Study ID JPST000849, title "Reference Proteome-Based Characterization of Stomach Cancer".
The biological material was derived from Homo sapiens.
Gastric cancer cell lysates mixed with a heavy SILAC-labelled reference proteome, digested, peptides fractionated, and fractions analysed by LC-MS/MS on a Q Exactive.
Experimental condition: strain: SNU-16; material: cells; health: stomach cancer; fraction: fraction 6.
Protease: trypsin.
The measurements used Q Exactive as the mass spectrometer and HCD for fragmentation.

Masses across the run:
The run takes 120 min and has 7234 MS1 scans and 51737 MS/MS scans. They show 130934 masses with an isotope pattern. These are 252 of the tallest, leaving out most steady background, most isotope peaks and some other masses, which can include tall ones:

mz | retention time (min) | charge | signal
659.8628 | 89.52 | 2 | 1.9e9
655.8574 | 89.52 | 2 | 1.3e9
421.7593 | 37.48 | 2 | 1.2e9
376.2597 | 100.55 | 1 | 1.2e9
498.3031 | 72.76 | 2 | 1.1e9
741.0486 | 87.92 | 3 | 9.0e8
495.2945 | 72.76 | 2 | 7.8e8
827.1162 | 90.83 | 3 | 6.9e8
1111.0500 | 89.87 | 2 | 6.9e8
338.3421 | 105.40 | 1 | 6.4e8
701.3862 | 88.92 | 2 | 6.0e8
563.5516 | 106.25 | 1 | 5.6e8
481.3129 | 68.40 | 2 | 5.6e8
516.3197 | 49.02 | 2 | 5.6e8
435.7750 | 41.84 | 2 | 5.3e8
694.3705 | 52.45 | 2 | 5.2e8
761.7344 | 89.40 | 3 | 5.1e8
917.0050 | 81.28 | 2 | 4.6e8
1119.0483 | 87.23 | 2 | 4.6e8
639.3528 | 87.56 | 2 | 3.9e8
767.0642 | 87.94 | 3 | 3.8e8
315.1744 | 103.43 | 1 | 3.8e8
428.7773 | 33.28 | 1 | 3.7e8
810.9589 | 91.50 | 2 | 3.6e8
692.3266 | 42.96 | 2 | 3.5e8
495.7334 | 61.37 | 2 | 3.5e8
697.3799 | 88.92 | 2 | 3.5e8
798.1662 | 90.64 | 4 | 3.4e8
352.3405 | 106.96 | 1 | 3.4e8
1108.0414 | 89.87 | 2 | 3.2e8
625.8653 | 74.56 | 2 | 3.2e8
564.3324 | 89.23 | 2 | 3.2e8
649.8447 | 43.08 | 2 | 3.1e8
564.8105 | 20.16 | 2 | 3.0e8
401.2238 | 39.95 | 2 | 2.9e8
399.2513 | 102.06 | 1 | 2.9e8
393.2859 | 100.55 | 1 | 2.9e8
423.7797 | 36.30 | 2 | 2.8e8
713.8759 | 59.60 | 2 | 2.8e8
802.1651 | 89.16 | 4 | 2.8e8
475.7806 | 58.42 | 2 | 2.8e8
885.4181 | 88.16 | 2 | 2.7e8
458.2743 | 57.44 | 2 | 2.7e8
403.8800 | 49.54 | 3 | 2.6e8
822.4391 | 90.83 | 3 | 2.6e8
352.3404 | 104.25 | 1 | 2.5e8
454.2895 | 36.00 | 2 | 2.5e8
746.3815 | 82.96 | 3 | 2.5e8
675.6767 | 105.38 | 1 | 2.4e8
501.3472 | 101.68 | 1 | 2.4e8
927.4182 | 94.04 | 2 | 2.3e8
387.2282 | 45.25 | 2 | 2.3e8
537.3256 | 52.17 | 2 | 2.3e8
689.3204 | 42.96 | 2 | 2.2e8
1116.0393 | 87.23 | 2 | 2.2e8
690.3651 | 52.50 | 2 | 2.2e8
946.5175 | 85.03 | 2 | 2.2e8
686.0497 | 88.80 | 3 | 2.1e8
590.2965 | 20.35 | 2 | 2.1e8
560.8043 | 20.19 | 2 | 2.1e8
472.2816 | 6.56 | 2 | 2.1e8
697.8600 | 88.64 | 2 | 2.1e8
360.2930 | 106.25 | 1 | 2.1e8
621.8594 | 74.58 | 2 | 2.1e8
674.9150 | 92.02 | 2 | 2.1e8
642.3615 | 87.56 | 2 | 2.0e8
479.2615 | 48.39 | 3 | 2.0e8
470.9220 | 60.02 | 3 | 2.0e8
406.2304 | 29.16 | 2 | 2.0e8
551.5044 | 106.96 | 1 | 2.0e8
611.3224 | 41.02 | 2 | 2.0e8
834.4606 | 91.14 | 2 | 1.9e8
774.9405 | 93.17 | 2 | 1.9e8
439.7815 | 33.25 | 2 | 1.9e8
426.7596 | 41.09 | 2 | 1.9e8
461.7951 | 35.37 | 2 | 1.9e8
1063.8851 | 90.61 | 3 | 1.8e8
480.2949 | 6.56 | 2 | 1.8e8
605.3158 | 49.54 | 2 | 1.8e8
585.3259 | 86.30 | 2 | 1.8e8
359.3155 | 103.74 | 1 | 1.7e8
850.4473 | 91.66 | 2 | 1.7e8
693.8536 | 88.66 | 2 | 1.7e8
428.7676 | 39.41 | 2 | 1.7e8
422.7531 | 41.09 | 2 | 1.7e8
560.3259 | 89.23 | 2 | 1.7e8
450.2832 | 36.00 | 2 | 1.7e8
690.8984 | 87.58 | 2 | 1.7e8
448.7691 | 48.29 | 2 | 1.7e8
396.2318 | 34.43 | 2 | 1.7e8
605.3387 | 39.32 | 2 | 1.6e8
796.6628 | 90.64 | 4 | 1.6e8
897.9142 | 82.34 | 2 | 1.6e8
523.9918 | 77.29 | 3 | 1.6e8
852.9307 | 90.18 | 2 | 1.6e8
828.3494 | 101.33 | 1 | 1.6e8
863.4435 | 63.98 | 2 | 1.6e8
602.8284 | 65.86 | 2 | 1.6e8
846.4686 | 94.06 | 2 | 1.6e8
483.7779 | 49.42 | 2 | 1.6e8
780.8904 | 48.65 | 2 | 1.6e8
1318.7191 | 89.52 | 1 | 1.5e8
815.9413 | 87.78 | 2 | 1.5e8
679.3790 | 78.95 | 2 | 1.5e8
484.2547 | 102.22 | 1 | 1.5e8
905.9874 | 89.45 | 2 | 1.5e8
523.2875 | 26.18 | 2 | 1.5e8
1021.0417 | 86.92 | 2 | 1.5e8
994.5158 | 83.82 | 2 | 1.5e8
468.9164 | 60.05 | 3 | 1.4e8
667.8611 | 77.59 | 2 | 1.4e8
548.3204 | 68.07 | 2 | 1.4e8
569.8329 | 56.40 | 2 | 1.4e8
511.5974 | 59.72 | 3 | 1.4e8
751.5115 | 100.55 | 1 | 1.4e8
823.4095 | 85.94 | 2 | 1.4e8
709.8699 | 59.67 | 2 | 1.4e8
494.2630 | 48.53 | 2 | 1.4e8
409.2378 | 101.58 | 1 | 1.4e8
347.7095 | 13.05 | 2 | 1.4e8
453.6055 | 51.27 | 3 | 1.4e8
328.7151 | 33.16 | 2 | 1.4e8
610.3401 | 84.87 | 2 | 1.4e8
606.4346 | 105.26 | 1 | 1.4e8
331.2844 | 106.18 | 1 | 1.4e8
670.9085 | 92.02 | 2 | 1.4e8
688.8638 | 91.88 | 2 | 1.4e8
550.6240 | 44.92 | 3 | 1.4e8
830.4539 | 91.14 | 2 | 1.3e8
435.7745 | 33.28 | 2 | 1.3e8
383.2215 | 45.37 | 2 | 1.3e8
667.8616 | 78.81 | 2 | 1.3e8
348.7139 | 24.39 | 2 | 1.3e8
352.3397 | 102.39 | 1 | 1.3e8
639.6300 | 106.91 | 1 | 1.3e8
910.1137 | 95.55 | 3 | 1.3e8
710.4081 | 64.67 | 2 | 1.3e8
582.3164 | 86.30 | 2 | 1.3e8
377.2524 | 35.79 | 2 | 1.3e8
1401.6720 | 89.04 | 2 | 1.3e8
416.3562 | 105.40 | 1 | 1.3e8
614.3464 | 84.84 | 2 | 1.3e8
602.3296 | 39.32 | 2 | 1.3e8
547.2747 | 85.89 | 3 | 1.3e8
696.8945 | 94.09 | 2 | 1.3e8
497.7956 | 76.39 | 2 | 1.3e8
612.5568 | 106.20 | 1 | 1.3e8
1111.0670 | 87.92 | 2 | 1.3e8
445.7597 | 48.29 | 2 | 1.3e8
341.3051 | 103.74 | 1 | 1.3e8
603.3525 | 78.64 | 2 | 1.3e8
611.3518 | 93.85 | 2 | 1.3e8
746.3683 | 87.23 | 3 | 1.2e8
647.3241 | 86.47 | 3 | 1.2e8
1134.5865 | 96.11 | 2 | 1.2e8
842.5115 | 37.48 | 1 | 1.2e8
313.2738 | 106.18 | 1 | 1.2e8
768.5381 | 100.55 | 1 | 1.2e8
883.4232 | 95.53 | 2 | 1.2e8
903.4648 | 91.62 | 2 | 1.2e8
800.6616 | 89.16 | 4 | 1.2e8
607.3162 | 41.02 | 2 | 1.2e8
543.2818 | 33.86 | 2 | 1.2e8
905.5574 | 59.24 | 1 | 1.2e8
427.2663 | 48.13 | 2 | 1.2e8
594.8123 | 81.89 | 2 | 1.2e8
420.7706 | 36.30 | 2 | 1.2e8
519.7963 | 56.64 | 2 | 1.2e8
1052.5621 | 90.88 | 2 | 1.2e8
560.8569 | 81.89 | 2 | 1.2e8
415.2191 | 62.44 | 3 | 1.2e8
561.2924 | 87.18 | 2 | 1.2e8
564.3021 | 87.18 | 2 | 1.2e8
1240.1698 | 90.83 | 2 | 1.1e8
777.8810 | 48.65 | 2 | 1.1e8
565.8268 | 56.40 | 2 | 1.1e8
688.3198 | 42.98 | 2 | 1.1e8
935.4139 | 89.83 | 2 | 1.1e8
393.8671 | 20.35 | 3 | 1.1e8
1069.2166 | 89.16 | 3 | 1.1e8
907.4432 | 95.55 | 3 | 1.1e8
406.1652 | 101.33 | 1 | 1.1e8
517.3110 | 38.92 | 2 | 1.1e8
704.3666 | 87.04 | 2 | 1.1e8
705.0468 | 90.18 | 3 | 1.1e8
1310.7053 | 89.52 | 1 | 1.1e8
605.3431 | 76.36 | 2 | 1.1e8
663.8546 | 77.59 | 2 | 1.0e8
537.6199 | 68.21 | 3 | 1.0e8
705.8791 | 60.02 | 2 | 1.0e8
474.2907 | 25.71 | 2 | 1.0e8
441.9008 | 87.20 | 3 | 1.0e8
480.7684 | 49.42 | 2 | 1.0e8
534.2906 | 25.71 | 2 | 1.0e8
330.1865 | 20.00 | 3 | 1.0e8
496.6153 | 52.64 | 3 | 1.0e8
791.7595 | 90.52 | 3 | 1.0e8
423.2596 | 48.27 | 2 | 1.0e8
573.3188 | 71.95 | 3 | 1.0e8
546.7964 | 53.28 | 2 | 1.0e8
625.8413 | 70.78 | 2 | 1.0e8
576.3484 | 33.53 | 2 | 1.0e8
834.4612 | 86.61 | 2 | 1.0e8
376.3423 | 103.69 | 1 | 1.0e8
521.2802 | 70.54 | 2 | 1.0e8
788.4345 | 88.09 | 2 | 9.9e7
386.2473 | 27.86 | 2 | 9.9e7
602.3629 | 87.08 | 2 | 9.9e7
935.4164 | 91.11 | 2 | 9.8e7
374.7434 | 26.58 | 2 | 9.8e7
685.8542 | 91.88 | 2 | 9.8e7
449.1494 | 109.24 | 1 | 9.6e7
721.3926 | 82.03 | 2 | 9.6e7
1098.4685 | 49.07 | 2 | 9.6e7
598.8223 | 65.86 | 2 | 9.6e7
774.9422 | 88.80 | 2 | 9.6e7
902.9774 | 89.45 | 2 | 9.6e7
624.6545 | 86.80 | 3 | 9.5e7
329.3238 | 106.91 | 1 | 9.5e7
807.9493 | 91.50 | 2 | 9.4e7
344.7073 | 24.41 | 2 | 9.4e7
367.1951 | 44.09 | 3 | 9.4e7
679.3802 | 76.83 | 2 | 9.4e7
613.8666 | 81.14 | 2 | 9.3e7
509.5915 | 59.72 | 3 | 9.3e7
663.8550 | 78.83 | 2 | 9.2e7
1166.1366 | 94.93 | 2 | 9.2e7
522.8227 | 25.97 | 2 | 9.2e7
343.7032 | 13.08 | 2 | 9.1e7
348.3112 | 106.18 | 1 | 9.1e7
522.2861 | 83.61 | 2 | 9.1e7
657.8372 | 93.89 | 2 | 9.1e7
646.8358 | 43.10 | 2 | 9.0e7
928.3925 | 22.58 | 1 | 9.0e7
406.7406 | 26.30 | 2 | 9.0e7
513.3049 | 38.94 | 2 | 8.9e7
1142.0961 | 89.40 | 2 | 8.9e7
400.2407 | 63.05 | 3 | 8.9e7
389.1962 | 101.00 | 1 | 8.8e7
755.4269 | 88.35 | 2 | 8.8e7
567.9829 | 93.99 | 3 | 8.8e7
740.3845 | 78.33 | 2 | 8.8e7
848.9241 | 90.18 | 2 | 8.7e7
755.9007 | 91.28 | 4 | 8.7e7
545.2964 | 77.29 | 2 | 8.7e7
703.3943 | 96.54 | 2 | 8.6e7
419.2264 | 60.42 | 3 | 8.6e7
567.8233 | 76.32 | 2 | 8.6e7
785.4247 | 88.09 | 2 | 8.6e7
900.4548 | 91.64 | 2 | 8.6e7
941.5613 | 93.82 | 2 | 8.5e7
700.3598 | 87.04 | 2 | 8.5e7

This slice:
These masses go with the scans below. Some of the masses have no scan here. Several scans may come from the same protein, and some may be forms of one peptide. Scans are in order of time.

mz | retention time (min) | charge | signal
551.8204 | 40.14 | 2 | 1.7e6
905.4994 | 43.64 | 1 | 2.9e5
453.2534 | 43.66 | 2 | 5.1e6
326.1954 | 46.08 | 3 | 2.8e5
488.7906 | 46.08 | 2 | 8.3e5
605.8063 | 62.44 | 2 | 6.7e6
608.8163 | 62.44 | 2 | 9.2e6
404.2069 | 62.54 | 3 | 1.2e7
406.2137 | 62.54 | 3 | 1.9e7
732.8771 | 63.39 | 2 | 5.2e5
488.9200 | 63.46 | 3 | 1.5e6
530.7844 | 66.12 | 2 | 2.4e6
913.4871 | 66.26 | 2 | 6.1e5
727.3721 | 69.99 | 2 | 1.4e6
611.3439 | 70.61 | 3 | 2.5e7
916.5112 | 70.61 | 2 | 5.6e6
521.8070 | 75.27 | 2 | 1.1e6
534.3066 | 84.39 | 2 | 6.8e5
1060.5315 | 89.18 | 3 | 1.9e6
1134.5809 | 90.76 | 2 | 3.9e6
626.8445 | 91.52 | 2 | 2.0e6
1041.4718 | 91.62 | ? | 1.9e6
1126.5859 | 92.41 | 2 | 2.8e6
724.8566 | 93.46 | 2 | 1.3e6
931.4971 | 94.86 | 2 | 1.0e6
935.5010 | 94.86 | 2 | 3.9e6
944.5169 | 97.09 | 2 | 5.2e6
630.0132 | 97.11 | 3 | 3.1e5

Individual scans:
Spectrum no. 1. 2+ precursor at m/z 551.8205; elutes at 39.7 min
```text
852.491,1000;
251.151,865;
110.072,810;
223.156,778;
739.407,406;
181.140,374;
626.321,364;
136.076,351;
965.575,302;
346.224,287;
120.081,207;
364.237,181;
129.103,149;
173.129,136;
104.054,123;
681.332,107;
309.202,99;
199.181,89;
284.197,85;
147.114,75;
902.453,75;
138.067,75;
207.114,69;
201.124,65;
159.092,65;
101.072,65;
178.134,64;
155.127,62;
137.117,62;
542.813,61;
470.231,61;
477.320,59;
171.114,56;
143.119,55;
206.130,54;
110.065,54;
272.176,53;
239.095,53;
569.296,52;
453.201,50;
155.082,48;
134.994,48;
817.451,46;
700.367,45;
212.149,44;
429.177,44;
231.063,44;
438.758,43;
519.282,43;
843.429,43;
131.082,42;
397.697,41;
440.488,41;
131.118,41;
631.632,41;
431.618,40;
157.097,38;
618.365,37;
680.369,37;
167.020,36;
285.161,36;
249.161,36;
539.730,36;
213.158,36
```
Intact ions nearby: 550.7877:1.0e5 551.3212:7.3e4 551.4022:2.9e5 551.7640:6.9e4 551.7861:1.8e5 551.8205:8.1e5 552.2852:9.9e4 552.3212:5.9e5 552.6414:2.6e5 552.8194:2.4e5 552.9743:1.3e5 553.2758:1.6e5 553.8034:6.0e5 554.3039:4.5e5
Sequence: HLLIGVSSDR(+6.02) - confident
Ion assignments: 181.140 y1, 470.231 y4, 569.296 y5, 626.321 y6, 739.407 y7, 852.491 y8, 965.575 y9, 251.151 b2, 364.237 b3, 477.320 b4, 453.201 y4-NH3, 346.224 b3-H2O, 223.156 a2, 542.813 precursor-H2O²⁺, 129.103 internal-GV-CO, 143.119 internal-IG-CO, 157.097 internal-GV, 171.114 internal-IG, 284.197 internal-LIG, 110.072 H immonium

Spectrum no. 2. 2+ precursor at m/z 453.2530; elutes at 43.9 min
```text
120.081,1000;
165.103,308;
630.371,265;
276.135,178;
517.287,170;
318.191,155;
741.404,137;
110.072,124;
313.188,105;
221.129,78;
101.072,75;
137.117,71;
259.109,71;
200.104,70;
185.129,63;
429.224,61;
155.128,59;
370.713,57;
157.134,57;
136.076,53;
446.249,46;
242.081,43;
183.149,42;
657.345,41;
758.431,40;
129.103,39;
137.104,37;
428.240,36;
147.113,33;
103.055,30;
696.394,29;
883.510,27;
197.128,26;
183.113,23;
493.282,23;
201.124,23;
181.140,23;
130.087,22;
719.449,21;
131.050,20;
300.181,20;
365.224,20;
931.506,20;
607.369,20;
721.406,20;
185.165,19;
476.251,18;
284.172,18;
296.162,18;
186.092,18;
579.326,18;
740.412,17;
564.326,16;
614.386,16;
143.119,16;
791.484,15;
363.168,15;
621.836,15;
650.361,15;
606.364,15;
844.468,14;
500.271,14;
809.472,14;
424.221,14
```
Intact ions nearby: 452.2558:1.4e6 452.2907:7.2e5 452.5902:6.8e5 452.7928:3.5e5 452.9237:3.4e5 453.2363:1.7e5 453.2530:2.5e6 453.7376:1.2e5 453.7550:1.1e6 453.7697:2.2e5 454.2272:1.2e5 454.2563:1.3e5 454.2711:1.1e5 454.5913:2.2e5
Sequence: FQIAQYK(+8.01) - confident
Ion assignments: 155.128 y1, 318.191 y2, 446.249 y3, 517.287 y4, 630.371 y5, 758.431 y6, 276.135 b2, 137.117 y1-H2O, 300.181 y2-H2O, 428.240 y3-H2O, 429.224 y3-NH3, 741.404 y6-NH3, 259.109 b2-NH3, 157.134 internal-IA-CO, 185.129 internal-IA, 200.104 internal-AQ, 313.188 internal-QIA, 363.168 internal-AQY, 476.251 internal-IAQY, 101.072 Q immonium, 120.081 F immonium, 136.076 Y immonium

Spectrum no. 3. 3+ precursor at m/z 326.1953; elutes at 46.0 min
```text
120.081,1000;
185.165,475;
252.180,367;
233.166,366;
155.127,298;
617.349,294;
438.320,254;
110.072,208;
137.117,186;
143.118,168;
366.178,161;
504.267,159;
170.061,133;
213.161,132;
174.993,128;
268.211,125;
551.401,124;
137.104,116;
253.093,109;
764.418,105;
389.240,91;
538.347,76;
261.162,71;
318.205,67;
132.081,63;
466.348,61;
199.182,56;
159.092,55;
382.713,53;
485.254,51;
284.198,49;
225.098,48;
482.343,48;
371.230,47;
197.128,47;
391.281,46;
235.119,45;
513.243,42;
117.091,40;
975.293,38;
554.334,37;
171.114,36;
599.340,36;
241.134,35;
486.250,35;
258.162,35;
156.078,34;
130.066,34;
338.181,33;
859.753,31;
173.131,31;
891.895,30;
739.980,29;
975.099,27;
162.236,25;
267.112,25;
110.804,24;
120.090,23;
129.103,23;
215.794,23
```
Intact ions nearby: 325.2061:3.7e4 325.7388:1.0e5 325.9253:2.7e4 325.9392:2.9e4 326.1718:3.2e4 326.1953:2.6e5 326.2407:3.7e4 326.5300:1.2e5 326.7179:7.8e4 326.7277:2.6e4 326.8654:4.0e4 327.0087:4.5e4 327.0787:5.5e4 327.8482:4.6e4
Sequence: VLFLDHPK(+8.01) - confident
Ion assignments: 155.127 y1, 252.180 y2, 389.240 y3, 504.267 y4, 617.349 y5, 764.418 y6, 382.713 y6²⁺, 213.161 b2, 137.117 y1-H2O, 371.230 y3-H2O, 599.340 y5-H2O, 185.165 a2, 225.098 internal-DH-CO, 233.166 internal-LF-CO, 235.119 internal-HP, 253.093 internal-DH, 261.162 internal-LF, 366.178 internal-LDH, 110.072 H immonium, 120.081 F immonium

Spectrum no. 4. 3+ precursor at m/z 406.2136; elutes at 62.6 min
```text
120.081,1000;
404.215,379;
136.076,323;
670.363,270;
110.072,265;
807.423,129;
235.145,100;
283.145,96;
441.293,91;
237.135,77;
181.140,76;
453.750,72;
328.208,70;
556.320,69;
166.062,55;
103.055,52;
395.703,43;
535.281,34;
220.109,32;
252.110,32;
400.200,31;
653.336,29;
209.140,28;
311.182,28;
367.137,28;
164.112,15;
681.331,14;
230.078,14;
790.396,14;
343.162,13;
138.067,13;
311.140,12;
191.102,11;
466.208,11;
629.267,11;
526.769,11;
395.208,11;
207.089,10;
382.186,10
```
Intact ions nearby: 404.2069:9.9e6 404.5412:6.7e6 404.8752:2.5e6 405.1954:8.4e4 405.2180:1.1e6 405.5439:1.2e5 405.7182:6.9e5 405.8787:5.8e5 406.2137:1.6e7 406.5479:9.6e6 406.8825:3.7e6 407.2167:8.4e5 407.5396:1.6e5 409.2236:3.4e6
Sequence: FYVHNDIFR(+6.02) - confident
Ion assignments: 181.140 y1, 328.208 y2, 441.293 y3, 556.320 y4, 670.363 y5, 807.423 y6, 404.215 y6²⁺, 453.750 y7²⁺, 535.281 y8²⁺, 311.140 b2, 164.112 y1-NH3, 311.182 y2-NH3, 653.336 y5-NH3, 790.396 y6-NH3, 395.208 y6-H2O²⁺, 395.703 y6-NH3²⁺, 526.769 y8-NH3²⁺, 283.145 a2, 209.140 internal-VH-CO, 230.078 internal-ND, 237.135 internal-VH, 252.110 internal-HN, 343.162 internal-NDI, 367.137 internal-HND, 400.200 internal-YVH, 466.208 internal-VHND, 110.072 H immonium, 120.081 F immonium, 136.076 Y immonium

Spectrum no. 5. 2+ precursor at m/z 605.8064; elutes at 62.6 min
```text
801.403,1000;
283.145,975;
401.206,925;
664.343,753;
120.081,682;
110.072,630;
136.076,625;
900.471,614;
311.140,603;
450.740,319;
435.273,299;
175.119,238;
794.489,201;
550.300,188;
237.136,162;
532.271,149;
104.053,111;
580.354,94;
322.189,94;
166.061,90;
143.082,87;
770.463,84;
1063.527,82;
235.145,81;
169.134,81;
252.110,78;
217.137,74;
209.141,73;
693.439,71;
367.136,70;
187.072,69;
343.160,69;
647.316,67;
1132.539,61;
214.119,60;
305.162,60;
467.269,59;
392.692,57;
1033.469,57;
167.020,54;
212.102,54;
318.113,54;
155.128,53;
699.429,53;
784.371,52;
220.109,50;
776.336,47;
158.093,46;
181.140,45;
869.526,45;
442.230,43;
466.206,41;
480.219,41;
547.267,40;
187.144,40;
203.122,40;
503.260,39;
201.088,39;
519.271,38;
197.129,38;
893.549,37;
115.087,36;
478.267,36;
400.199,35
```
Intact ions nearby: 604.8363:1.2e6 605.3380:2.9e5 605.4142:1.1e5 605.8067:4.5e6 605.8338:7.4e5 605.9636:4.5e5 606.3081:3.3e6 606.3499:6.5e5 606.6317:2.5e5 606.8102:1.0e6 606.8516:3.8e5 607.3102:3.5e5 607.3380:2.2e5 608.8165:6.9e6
Compared with scan 4, the neutral mass is about 6.02 Da lighter. The peaks in common include that scan's b2. Moved by the same mass: that scan's y1 to 175.119, y2 to 322.189, y3 to 435.273, y4 to 550.300, y5 to 664.343.
Sequence: FYVHNDIFR - confident
Ion assignments: 175.119 y1, 322.189 y2, 435.273 y3, 550.300 y4, 664.343 y5, 801.403 y6, 401.206 y6²⁺, 900.471 y7, 450.740 y7²⁺, 1063.527 y8, 532.271 y8²⁺, 311.140 b2, 547.267 b4, 776.336 b6, 158.093 y1-NH3, 305.162 y2-NH3, 647.316 y5-NH3, 784.371 y6-NH3, 392.692 y6-NH3²⁺, 442.230 y7-NH3²⁺, 283.145 a2, 519.271 a4, 209.141 internal-VH-CO, 237.136 internal-VH, 252.110 internal-HN, 343.160 internal-NDI, 367.136 internal-HND, 400.199 internal-YVH, 466.206 internal-VHND, 480.219 internal-HNDI, 110.072 H immonium, 120.081 F immonium, 136.076 Y immonium

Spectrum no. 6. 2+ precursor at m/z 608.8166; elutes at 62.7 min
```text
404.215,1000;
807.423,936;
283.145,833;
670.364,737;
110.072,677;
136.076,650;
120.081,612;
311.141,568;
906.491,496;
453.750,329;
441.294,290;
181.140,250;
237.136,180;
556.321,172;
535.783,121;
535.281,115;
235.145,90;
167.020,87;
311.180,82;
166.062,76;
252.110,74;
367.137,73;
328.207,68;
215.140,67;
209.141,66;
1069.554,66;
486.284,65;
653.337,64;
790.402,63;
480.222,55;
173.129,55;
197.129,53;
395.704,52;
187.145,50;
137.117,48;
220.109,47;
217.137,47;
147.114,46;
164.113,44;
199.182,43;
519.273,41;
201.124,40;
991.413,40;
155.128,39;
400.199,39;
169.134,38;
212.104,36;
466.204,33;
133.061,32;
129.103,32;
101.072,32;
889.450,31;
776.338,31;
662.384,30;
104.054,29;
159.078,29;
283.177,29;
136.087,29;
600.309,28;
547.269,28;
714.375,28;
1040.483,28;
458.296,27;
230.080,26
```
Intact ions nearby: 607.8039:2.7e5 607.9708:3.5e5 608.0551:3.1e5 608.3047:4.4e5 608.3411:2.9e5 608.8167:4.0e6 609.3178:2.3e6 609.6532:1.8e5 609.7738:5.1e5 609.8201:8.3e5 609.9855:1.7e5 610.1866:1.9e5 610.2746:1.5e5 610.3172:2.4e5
The same neutral mass as scan 4, at another charge and at about the same time. Shared peaks include scan 4's y2, y3, y4, y5, y6, y6²⁺, y7²⁺ and y8²⁺.
Sequence: FYVHNDIFR(+6.02) - confident
Ion assignments: 181.140 y1, 328.207 y2, 441.294 y3, 556.321 y4, 670.364 y5, 807.423 y6, 404.215 y6²⁺, 906.491 y7, 453.750 y7²⁺, 1069.554 y8, 535.281 y8²⁺, 311.141 b2, 547.269 b4, 776.338 b6, 164.113 y1-NH3, 311.180 y2-NH3, 653.337 y5-NH3, 790.402 y6-NH3, 395.704 y6-NH3²⁺, 283.145 a2, 519.273 a4, 600.309 precursor-NH3²⁺, 209.141 internal-VH-CO, 230.080 internal-ND, 237.136 internal-VH, 252.110 internal-HN, 367.137 internal-HND, 400.199 internal-YVH, 466.204 internal-VHND, 480.222 internal-HNDI, 110.072 H immonium, 120.081 F immonium, 136.076 Y immonium, 535.783 y8²⁺+i

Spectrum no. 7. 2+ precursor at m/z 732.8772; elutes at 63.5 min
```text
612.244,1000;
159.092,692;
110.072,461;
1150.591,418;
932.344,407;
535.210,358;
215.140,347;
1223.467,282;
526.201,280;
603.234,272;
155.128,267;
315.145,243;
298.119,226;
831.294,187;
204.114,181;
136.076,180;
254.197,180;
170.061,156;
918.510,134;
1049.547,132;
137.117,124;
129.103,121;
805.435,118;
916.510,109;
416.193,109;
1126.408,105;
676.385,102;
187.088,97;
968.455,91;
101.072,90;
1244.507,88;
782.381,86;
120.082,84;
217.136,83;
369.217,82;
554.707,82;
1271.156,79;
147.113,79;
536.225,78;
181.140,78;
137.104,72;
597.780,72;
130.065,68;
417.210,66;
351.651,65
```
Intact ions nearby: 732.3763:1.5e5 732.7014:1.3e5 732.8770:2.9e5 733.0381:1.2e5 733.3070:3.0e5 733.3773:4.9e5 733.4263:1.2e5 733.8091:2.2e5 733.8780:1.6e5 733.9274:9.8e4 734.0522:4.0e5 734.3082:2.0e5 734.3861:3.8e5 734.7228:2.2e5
Sequence: WQTMIEAHVDVK(+8.01) - confident
Ion assignments: 155.128 y1, 254.197 y2, 369.217 y3, 676.385 y6, 805.435 y7, 918.510 y8, 1049.547 y9, 1150.591 y10, 315.145 b2, 416.193 b3, 137.117 y1-H2O, 298.119 b2-NH3, 101.072 Q immonium, 110.072 H immonium, 159.092 W immonium

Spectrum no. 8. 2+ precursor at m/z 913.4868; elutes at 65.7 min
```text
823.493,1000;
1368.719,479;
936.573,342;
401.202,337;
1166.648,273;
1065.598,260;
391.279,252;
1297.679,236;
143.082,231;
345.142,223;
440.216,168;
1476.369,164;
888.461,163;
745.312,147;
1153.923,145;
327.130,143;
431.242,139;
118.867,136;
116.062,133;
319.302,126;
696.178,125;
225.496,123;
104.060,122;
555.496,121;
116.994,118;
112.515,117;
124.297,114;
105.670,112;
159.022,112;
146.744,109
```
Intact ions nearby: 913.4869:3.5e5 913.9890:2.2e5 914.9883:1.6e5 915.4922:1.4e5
Sequence: AASDIAMTELPPTHPIR(+6.02) - confident
Ion assignments: 391.279 y3, 823.493 y7, 936.573 y8, 1065.598 y9, 1166.648 y10, 1297.679 y11, 1368.719 y12, 143.082 b2, 345.142 b4, 327.130 b4-H2O, 440.216 b5-H2O

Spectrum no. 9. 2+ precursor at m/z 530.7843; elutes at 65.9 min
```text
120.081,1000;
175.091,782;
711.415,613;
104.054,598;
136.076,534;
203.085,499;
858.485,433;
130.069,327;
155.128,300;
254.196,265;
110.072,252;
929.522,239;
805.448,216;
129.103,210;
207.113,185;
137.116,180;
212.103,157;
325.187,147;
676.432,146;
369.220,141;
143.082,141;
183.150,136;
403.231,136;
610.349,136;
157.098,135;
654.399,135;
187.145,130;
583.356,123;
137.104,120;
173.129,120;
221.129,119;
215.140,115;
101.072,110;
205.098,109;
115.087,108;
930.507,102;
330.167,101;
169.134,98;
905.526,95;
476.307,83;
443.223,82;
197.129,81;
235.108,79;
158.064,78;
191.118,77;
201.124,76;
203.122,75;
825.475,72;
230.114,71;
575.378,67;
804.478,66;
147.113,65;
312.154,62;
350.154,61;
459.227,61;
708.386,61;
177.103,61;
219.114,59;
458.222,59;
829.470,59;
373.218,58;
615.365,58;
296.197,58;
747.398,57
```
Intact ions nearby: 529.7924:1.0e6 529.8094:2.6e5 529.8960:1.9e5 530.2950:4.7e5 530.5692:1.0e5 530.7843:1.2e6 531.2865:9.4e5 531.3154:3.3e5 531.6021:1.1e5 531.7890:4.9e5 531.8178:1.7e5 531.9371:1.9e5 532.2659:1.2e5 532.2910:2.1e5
Sequence: MAFGATLDVK(+8.01) - confident
Ion assignments: 155.128 y1, 254.196 y2, 369.220 y3, 583.356 y5, 654.399 y6, 711.415 y7, 858.485 y8, 929.522 y9, 203.085 b2, 350.154 b3, 137.116 y1-H2O, 175.091 a2, 177.103 internal-FG-CO, 187.145 internal-TL-CO, 191.118 internal-AF-CO, 197.129 internal-TL-H2O, 205.098 internal-FG, 212.103 internal-GAT-H2O, 215.140 internal-TL, 219.114 internal-AF, 230.114 internal-GAT, 312.154 internal-TLD-H2O, 330.167 internal-TLD, 104.054 M immonium, 120.081 F immonium

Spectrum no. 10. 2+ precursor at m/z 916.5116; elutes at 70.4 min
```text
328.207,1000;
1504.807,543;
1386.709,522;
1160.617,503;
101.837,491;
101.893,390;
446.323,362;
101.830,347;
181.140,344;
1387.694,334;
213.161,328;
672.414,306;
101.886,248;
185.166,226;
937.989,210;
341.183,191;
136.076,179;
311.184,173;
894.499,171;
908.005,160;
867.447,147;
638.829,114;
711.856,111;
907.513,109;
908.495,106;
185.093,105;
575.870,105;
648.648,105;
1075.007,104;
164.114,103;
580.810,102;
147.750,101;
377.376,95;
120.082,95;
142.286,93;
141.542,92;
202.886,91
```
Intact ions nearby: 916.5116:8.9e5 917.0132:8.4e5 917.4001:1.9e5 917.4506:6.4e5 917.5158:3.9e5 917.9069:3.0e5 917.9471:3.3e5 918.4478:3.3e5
Sequence: LVAR(+6.02)PEPATGYTLEFR(+6.02) - probable
Ion assignments: 181.140 y1, 328.207 y2, 1160.617 y10, 580.810 y10²⁺, 1386.709 y12, 213.161 b2, 446.323 b4, 672.414 b6, 1504.807 b14, 164.114 y1-NH3, 311.184 y2-NH3, 185.166 a2, 907.513 precursor-H2O²⁺, 908.005 precursor-NH3²⁺, 120.082 F immonium, 136.076 Y immonium

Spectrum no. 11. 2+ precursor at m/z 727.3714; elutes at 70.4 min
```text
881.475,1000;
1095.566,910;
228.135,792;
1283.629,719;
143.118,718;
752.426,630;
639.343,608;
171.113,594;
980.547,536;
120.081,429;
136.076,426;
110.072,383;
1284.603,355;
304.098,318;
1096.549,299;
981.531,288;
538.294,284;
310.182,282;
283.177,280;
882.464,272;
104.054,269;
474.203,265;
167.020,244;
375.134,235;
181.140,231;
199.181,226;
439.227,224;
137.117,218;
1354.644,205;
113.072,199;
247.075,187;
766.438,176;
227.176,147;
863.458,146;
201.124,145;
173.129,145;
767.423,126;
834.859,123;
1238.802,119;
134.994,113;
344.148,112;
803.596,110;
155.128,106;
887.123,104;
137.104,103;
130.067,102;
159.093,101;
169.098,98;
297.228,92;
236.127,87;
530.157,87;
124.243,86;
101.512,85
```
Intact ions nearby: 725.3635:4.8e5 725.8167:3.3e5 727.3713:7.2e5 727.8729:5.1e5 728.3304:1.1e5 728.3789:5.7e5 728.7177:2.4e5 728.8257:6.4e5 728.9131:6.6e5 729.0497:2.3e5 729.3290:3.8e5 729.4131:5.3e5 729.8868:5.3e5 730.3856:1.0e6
Sequence: VAGMDVELTVEER(+6.02) - confident
Ion assignments: 181.140 y1, 310.182 y2, 439.227 y3, 538.294 y4, 639.343 y5, 752.426 y6, 881.475 y7, 980.547 y8, 1095.566 y9, 1283.629 y11, 171.113 b2, 228.135 b3, 474.203 b5, 863.458 y7-H2O, 143.118 a2, 173.129 internal-TV-CO, 201.124 internal-TV, 247.075 internal-MD, 304.098 internal-GMD, 344.148 internal-DVE, 375.134 internal-AGMD, 104.054 M immonium

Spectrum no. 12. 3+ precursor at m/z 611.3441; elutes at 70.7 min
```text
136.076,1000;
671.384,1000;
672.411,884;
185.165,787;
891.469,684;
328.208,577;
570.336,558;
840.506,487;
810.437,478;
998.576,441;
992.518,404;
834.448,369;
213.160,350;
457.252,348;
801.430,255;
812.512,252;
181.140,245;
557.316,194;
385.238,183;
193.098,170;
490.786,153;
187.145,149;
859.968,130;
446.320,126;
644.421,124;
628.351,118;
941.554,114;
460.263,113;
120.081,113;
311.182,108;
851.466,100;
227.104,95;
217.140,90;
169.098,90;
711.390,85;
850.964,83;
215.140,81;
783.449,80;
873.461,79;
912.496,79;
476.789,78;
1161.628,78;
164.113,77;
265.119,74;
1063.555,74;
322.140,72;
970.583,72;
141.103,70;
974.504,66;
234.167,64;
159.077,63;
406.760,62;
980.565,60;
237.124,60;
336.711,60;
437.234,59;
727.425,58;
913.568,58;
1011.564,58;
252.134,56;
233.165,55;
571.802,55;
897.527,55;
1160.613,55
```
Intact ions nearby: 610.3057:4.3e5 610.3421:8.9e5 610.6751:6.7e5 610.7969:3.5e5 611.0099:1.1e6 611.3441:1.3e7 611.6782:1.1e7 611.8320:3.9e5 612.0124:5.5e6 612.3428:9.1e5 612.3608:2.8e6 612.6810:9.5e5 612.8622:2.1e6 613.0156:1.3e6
The same neutral mass as scan 10, in a different charge state and at about the same time. The peaks in common include scan 10's b2, b4, b6, y1, y2 and y10.
Sequence: LVAR(+6.02)PEPATGYTLEFR(+6.02) - confident
Ion assignments: 181.140 y1, 328.208 y2, 457.252 y3, 570.336 y4, 671.384 y5, 834.448 y6, 891.469 y7, 992.518 y8, 1063.555 y9, 1160.613 y10, 810.437 y14²⁺, 859.968 y15²⁺, 213.160 b2, 446.320 b4, 672.411 b6, 336.711 b6²⁺, 385.238 b7²⁺, 840.506 b8, 941.554 b9, 998.576 b10, 164.113 y1-NH3, 311.182 y2-NH3, 873.461 y7-H2O, 437.234 y7-H2O²⁺, 974.504 y8-H2O, 571.802 y10-H2O²⁺, 801.430 y14-H2O²⁺, 850.964 y15-H2O²⁺, 980.565 b10-H2O, 490.786 b10-H2O²⁺, 185.165 a2, 644.421 a6, 812.512 a8, 970.583 a10, 141.103 internal-PA-CO, 159.077 internal-TG, 169.098 internal-PA, 187.145 internal-TL-CO, 215.140 internal-TL, 227.104 internal-PE, 234.167 internal-AR(+6.02), 237.124 internal-YT-CO, 265.119 internal-YT, 322.140 internal-TGY, 460.263 internal-AR(+6.02)PE, 120.081 F immonium, 136.076 Y immonium, 851.466 y15-H2O²⁺+i

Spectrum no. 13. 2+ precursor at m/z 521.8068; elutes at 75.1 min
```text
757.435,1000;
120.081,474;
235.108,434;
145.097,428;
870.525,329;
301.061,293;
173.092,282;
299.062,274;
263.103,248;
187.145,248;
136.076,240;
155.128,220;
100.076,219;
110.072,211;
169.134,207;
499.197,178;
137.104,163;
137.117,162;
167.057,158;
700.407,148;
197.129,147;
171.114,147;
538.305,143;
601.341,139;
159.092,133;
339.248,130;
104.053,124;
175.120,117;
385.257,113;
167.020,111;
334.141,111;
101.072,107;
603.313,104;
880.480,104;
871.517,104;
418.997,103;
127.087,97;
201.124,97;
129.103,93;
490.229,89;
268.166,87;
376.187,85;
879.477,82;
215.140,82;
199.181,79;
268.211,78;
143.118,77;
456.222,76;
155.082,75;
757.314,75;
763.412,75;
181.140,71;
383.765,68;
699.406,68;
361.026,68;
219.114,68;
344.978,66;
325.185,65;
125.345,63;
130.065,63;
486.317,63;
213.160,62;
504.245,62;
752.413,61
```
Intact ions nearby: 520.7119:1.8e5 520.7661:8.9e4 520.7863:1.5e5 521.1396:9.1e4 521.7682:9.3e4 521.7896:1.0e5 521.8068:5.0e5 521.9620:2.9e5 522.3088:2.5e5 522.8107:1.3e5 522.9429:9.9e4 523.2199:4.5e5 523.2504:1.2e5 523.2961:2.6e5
Sequence: ATIGVDFALK(+8.01) - confident
Ion assignments: 155.128 y1, 268.211 y2, 339.248 y3, 486.317 y4, 601.341 y5, 700.407 y6, 757.435 y7, 870.525 y8, 173.092 b2, 137.117 y1-H2O, 155.082 b2-H2O, 268.166 b3-H2O, 325.185 b4-H2O, 145.097 a2, 334.141 internal-DFA, 120.081 F immonium

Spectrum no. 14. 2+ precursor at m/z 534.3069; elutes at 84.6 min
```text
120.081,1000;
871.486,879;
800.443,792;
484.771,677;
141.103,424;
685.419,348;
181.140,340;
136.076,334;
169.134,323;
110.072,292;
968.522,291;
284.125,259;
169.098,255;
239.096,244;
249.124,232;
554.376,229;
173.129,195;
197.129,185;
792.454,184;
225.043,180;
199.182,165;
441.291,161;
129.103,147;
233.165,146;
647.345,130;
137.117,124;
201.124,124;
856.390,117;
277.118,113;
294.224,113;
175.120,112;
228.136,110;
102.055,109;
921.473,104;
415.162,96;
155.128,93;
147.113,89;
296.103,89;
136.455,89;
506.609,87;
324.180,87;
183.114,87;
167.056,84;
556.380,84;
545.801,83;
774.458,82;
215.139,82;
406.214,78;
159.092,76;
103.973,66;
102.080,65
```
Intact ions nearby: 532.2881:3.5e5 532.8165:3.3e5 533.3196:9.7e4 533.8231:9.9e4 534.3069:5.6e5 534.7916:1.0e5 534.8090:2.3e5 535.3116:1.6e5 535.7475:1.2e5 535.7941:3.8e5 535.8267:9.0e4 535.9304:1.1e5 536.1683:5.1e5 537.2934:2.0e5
Sequence: VPADMIFLR(+6.02) - confident
Ion assignments: 181.140 y1, 294.224 y2, 441.291 y3, 554.376 y4, 685.419 y5, 800.443 y6, 871.486 y7, 484.771 y8²⁺, 197.129 b2, 169.134 a2, 141.103 internal-PA-CO, 169.098 internal-PA, 284.125 internal-PAD, 415.162 internal-PADM, 120.081 F immonium

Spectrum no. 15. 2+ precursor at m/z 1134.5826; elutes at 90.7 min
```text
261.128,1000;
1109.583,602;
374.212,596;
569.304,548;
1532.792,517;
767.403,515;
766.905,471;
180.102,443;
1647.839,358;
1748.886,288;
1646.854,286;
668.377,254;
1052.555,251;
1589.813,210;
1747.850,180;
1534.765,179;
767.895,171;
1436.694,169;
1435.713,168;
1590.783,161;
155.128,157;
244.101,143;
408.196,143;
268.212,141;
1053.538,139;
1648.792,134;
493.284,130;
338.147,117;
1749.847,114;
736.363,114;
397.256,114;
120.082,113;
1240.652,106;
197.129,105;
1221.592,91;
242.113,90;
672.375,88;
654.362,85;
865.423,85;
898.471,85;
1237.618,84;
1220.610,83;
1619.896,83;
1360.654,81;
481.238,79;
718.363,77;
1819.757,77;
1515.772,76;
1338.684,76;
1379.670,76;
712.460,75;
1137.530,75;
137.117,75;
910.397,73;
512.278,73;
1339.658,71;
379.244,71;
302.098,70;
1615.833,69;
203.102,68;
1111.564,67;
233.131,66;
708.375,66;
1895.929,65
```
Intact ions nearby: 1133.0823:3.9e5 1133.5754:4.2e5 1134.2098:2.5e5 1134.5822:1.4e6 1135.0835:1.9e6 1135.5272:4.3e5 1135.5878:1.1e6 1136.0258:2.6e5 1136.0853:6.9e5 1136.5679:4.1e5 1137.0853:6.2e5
Sequence: IM(+15.99)LFTGGPPTQGPGMVVGDELK(+8.01) - confident
Ion assignments: 155.128 y1, 268.212 y2, 397.256 y3, 512.278 y4, 569.304 y5, 668.377 y6, 898.471 y8, 1052.555 y10, 1109.583 y11, 1237.618 y12, 1338.684 y13, 1435.713 y14, 718.363 y14²⁺, 1532.792 y15, 766.905 y15²⁺, 1589.813 y16, 1646.854 y17, 1747.850 y18, 261.128 b2, 374.212 b3, 736.363 b7, 137.117 y1-H2O, 379.244 y3-H2O, 1220.610 y12-NH3, 1515.772 y15-NH3, 865.423 y18-H2O²⁺, 197.129 b2-CH4SO, 672.375 b7-CH4SO, 233.131 a2, 708.375 a7, 302.098 internal-GDE, 408.196 internal-M(+15.99)LF, 120.082 F immonium, 767.403 y15²⁺+i

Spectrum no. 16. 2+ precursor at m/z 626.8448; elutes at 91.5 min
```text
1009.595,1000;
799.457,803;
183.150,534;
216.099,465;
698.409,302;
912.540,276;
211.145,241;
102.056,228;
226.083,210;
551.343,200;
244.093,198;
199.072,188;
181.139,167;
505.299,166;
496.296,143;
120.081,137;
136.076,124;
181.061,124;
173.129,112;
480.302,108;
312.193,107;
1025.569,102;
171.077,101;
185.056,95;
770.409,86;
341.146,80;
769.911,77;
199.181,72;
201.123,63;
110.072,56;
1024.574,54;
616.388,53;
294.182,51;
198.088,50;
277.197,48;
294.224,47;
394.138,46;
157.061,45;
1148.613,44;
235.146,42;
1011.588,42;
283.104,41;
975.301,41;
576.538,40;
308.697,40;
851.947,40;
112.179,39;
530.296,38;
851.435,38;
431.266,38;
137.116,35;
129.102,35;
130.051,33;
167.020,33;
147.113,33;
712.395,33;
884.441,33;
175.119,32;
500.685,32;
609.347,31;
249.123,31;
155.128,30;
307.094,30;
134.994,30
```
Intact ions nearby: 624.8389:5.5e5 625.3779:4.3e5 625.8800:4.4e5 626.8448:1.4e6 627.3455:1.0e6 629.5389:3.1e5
Sequence: NEPLTFAWLR(+6.02) - confident
Ion assignments: 181.139 y1, 294.224 y2, 480.302 y3, 551.343 y4, 698.409 y5, 799.457 y6, 912.540 y7, 1009.595 y8, 505.299 y8²⁺, 244.093 b2, 341.146 b3, 277.197 y2-NH3, 496.296 y8-H2O²⁺, 226.083 b2-H2O, 216.099 a2, 183.150 internal-PL-CO, 211.145 internal-PL, 249.123 internal-TF, 294.182 internal-PLT-H2O, 312.193 internal-PLT, 530.296 internal-PLTFA, 102.056 E immonium, 120.081 F immonium

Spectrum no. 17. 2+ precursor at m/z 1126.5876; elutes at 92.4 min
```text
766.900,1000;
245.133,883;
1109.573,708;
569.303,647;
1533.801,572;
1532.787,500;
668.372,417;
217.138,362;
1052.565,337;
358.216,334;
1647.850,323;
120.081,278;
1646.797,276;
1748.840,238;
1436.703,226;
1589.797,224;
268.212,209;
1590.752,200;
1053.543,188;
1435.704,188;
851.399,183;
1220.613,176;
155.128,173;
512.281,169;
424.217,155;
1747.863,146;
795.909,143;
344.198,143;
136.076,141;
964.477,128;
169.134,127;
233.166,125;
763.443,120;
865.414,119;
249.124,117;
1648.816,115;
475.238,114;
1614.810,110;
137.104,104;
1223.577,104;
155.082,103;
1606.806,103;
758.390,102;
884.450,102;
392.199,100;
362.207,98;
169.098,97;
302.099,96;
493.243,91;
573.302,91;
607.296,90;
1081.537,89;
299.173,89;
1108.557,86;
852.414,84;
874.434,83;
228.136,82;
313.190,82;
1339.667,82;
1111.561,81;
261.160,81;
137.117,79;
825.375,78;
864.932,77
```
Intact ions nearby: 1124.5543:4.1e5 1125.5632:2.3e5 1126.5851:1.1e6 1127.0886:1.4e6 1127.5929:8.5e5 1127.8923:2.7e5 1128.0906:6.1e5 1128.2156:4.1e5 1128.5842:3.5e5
Against scan 15, this peptide measures about 15.99 Da lighter. The peaks in common include that scan's y5, y6, y10, y11, y15, y15²⁺, y16 and y18. Shifted by that mass: that scan's b2 to 245.133, b3 to 358.216.
Sequence: IMLFTGGPPTQGPGMVVGDELK(+8.01) - confident
Ion assignments: 155.128 y1, 268.212 y2, 512.281 y4, 569.303 y5, 668.372 y6, 1052.565 y10, 1109.573 y11, 1532.787 y15, 766.900 y15²⁺, 1589.797 y16, 1747.863 y18, 874.434 y18²⁺, 245.133 b2, 358.216 b3, 137.117 y1-H2O, 1220.613 y12-NH3, 758.390 y15-NH3²⁺, 217.138 a2, 155.082 internal-GP, 233.166 internal-LF-CO, 249.124 internal-FT, 261.160 internal-LF, 302.099 internal-GDE, 344.198 internal-LFT-H2O, 362.207 internal-LFT, 392.199 internal-MLF, 424.217 internal-PPTQ, 120.081 F immonium, 1533.801 y15+i

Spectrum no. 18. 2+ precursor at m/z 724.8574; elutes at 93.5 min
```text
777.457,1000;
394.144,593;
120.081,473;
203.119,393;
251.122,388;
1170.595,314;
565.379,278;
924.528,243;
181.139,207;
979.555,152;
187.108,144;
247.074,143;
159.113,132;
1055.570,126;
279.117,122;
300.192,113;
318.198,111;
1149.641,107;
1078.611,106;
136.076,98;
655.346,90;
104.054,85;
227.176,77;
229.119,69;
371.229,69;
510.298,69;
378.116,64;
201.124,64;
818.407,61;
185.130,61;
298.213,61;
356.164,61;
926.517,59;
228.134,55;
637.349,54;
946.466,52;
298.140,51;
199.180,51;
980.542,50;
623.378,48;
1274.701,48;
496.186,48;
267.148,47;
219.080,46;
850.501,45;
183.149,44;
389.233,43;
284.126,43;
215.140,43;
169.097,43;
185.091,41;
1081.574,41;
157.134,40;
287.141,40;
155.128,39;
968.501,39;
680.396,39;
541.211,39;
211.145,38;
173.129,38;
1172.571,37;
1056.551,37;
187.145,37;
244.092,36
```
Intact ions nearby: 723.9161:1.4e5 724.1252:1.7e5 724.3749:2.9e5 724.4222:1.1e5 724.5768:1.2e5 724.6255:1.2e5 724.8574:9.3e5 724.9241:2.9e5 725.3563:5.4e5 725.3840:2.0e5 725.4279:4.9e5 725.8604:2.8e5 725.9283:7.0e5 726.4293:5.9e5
Sequence: FMDMFPDASLIR(+6.02) - confident
Ion assignments: 181.139 y1, 565.379 y5, 777.457 y7, 389.233 y7²⁺, 924.528 y8, 1055.570 y9, 1170.595 y10, 279.117 b2, 394.144 b3, 251.122 a2, 173.129 internal-SL-CO, 199.180 internal-LI-CO, 201.124 internal-SL, 219.080 internal-MD-CO, 227.176 internal-LI, 247.074 internal-MD, 284.126 internal-PDA, 378.116 internal-MDM, 104.054 M immonium, 120.081 F immonium

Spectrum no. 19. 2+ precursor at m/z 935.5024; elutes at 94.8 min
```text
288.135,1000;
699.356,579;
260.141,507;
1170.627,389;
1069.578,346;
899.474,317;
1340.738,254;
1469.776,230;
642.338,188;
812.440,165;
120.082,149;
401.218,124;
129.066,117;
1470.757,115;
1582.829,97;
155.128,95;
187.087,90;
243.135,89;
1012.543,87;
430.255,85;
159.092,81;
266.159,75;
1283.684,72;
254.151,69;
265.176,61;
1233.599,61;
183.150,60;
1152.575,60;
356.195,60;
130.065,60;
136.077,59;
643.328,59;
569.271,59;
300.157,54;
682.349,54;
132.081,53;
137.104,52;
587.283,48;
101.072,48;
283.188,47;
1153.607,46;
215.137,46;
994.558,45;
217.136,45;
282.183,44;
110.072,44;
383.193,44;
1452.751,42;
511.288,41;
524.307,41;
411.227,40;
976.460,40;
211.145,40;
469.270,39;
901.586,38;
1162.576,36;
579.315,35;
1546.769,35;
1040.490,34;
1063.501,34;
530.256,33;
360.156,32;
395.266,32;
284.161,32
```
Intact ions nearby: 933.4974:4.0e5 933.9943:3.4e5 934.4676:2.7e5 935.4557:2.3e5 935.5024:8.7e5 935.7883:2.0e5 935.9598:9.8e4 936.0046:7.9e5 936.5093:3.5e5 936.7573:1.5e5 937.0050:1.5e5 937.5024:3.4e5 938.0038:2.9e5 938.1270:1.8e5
Sequence: TWIEGLTGLSIGPDFQK(+8.01) - confident
Ion assignments: 155.128 y1, 283.188 y2, 430.255 y3, 642.338 y5, 699.356 y6, 812.440 y7, 899.474 y8, 1012.543 y9, 1069.578 y10, 1170.627 y11, 1340.738 y13, 1469.776 y14, 288.135 b2, 401.218 b3, 530.256 b4, 587.283 b5, 265.176 y2-H2O, 266.159 y2-NH3, 994.558 y9-H2O, 1452.751 y14-NH3, 569.271 b5-H2O, 682.349 b6-H2O, 260.141 a2, 215.137 internal-LT, 243.135 internal-IE, 300.157 internal-IEG, 360.156 internal-PDF, 383.193 internal-IGPD, 101.072 Q immonium, 120.082 F immonium, 159.092 W immonium

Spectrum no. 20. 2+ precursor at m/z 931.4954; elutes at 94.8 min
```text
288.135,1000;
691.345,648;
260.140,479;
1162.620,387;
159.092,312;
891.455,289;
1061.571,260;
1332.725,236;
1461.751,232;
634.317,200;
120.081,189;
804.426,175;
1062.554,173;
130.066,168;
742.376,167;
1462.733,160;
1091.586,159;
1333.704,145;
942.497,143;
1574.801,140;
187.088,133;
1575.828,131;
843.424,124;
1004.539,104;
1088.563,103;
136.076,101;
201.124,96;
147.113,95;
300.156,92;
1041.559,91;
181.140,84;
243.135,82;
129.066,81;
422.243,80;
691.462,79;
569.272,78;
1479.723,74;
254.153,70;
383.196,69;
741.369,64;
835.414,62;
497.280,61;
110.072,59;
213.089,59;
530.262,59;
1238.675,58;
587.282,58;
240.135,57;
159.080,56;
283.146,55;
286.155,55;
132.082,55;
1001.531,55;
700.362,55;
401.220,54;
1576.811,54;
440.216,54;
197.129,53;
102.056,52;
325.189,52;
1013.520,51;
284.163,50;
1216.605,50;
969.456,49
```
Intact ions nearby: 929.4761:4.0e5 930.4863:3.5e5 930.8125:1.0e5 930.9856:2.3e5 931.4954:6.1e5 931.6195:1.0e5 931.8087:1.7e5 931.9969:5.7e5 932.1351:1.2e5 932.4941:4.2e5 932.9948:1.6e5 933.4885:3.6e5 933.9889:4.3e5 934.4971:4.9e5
Against scan 19, this peptide measures about 8.01 Da lighter. Recurring here: that scan's b2, b3, b4 and b5. Moved by the same mass: scan 19's y1 to 147.113, y3 to 422.243, y5 to 634.317, y6 to 691.345, y7 to 804.426.
Sequence: TWIEGLTGLSIGPDFQK - confident
Ion assignments: 147.113 y1, 422.243 y3, 634.317 y5, 691.345 y6, 804.426 y7, 891.455 y8, 1004.539 y9, 1061.571 y10, 1162.620 y11, 1332.725 y13, 1461.751 y14, 288.135 b2, 401.220 b3, 530.262 b4, 587.282 b5, 700.362 b6, 569.272 b5-H2O, 260.140 a2, 201.124 internal-LS, 213.089 internal-PD, 243.135 internal-IE, 300.156 internal-IEG, 383.196 internal-IGPD, 102.056 E immonium, 120.081 F immonium, 159.092 W immonium

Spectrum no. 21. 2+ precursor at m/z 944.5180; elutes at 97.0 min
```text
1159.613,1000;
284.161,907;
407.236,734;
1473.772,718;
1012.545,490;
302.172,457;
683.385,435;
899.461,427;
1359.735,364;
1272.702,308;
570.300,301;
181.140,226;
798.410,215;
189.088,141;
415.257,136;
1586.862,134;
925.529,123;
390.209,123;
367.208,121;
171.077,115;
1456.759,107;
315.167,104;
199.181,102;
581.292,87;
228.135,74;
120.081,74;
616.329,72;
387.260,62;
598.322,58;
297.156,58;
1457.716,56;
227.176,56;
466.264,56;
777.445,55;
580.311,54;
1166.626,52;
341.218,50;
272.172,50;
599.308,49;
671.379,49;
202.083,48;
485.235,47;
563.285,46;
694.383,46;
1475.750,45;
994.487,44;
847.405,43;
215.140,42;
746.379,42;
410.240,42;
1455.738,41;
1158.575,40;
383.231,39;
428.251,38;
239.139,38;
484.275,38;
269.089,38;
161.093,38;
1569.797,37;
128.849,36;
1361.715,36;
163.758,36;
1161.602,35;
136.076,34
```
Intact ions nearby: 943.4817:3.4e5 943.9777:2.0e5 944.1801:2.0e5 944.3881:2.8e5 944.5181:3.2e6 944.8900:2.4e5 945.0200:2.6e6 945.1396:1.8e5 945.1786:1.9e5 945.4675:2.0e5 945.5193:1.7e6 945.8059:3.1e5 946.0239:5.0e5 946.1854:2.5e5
Sequence: STLINSLFLTDLYPER(+6.02) - confident
Ion assignments: 181.140 y1, 407.236 y3, 570.300 y4, 683.385 y5, 798.410 y6, 899.461 y7, 1012.545 y8, 1159.613 y9, 580.311 y9²⁺, 1272.702 y10, 1359.735 y11, 1473.772 y12, 1586.862 y13, 189.088 b2, 302.172 b3, 415.257 b4, 616.329 b6, 390.209 y3-NH3, 1456.759 y12-NH3, 171.077 b2-H2O, 284.161 b3-H2O, 598.322 b6-H2O, 599.308 b6-NH3, 161.093 a2, 387.260 a4, 199.181 internal-LI-CO, 202.083 internal-NS, 215.140 internal-TL, 227.176 internal-LI, 228.135 internal-IN, 297.156 internal-INS-H2O, 315.167 internal-INS, 341.218 internal-LIN, 428.251 internal-LINS, 120.081 F immonium, 136.076 Y immonium

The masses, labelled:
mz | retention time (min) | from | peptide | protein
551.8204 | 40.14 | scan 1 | HLLIGVSSDR(+6.02) | ATP5F1C
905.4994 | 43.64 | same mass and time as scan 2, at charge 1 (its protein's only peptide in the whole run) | FQIAQYK(+8.01) | TK1 (rests on one peptide)
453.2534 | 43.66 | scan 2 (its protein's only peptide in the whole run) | FQIAQYK(+8.01) | TK1 (rests on one peptide)
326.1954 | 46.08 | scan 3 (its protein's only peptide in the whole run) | VLFLDHPK(+8.01) | REXO4 (rests on one peptide)
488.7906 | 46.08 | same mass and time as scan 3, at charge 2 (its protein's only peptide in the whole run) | VLFLDHPK(+8.01) | REXO4 (rests on one peptide)
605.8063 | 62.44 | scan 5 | FYVHNDIFR | G3BP1
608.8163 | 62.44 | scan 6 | FYVHNDIFR(+6.02) | G3BP1
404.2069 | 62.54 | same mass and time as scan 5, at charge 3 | FYVHNDIFR | G3BP1
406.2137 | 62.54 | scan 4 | FYVHNDIFR(+6.02) | G3BP1
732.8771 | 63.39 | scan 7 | WQTMIEAHVDVK(+8.01) | RPS3A
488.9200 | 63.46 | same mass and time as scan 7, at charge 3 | WQTMIEAHVDVK(+8.01) | RPS3A
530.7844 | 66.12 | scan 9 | MAFGATLDVK(+8.01) | SEC23B
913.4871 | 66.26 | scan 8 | AASDIAMTELPPTHPIR(+6.02) | YWHAE
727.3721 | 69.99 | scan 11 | VAGMDVELTVEER(+6.02) | YWHAE
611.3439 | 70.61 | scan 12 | LVAR(+6.02)PEPATGYTLEFR(+6.02) | FSCN1
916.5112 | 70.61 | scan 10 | LVAR(+6.02)PEPATGYTLEFR(+6.02) | FSCN1
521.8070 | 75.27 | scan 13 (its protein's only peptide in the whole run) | ATIGVDFALK(+8.01) | RAB32 (or a close relative) (rests on one peptide)
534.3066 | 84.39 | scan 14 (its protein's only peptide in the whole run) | VPADMIFLR(+6.02) | ATP9A (rests on one peptide)
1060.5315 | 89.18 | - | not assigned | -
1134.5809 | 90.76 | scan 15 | IM(+15.99)LFTGGPPTQGPGMVVGDELK(+8.01) | SEC23B
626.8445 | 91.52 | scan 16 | NEPLTFAWLR(+6.02) | SUPV3L1
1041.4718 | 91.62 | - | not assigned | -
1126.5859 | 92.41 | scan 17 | IMLFTGGPPTQGPGMVVGDELK(+8.01) | SEC23B
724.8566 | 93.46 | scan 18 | FMDMFPDASLIR(+6.02) | SUPV3L1
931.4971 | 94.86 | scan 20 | TWIEGLTGLSIGPDFQK | CNN2
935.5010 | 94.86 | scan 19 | TWIEGLTGLSIGPDFQK(+8.01) | CNN2
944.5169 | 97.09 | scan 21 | STLINSLFLTDLYPER(+6.02) | SEPTIN2
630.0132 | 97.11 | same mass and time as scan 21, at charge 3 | STLINSLFLTDLYPER(+6.02) | SEPTIN2

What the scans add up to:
- Scans 8 and 11: 2 peptides of 14-3-3 protein epsilon (YWHAE, P62258). These scans cover residues 30-42 and 154-170 of its 255 residues.
- Scans 9, 15 and 17: 2 peptides of Protein transport protein Sec23B (SEC23B, Q15437). These scans cover residues 288-309 and 402-411 of its 767 residues.
- Scans 16 and 18: 2 peptides of ATP-dependent RNA helicase SUPV3L1, mitochondrial (SUPV3L1, Q8IYB8). These scans cover residues 600-609 and 645-656 of its 786 residues.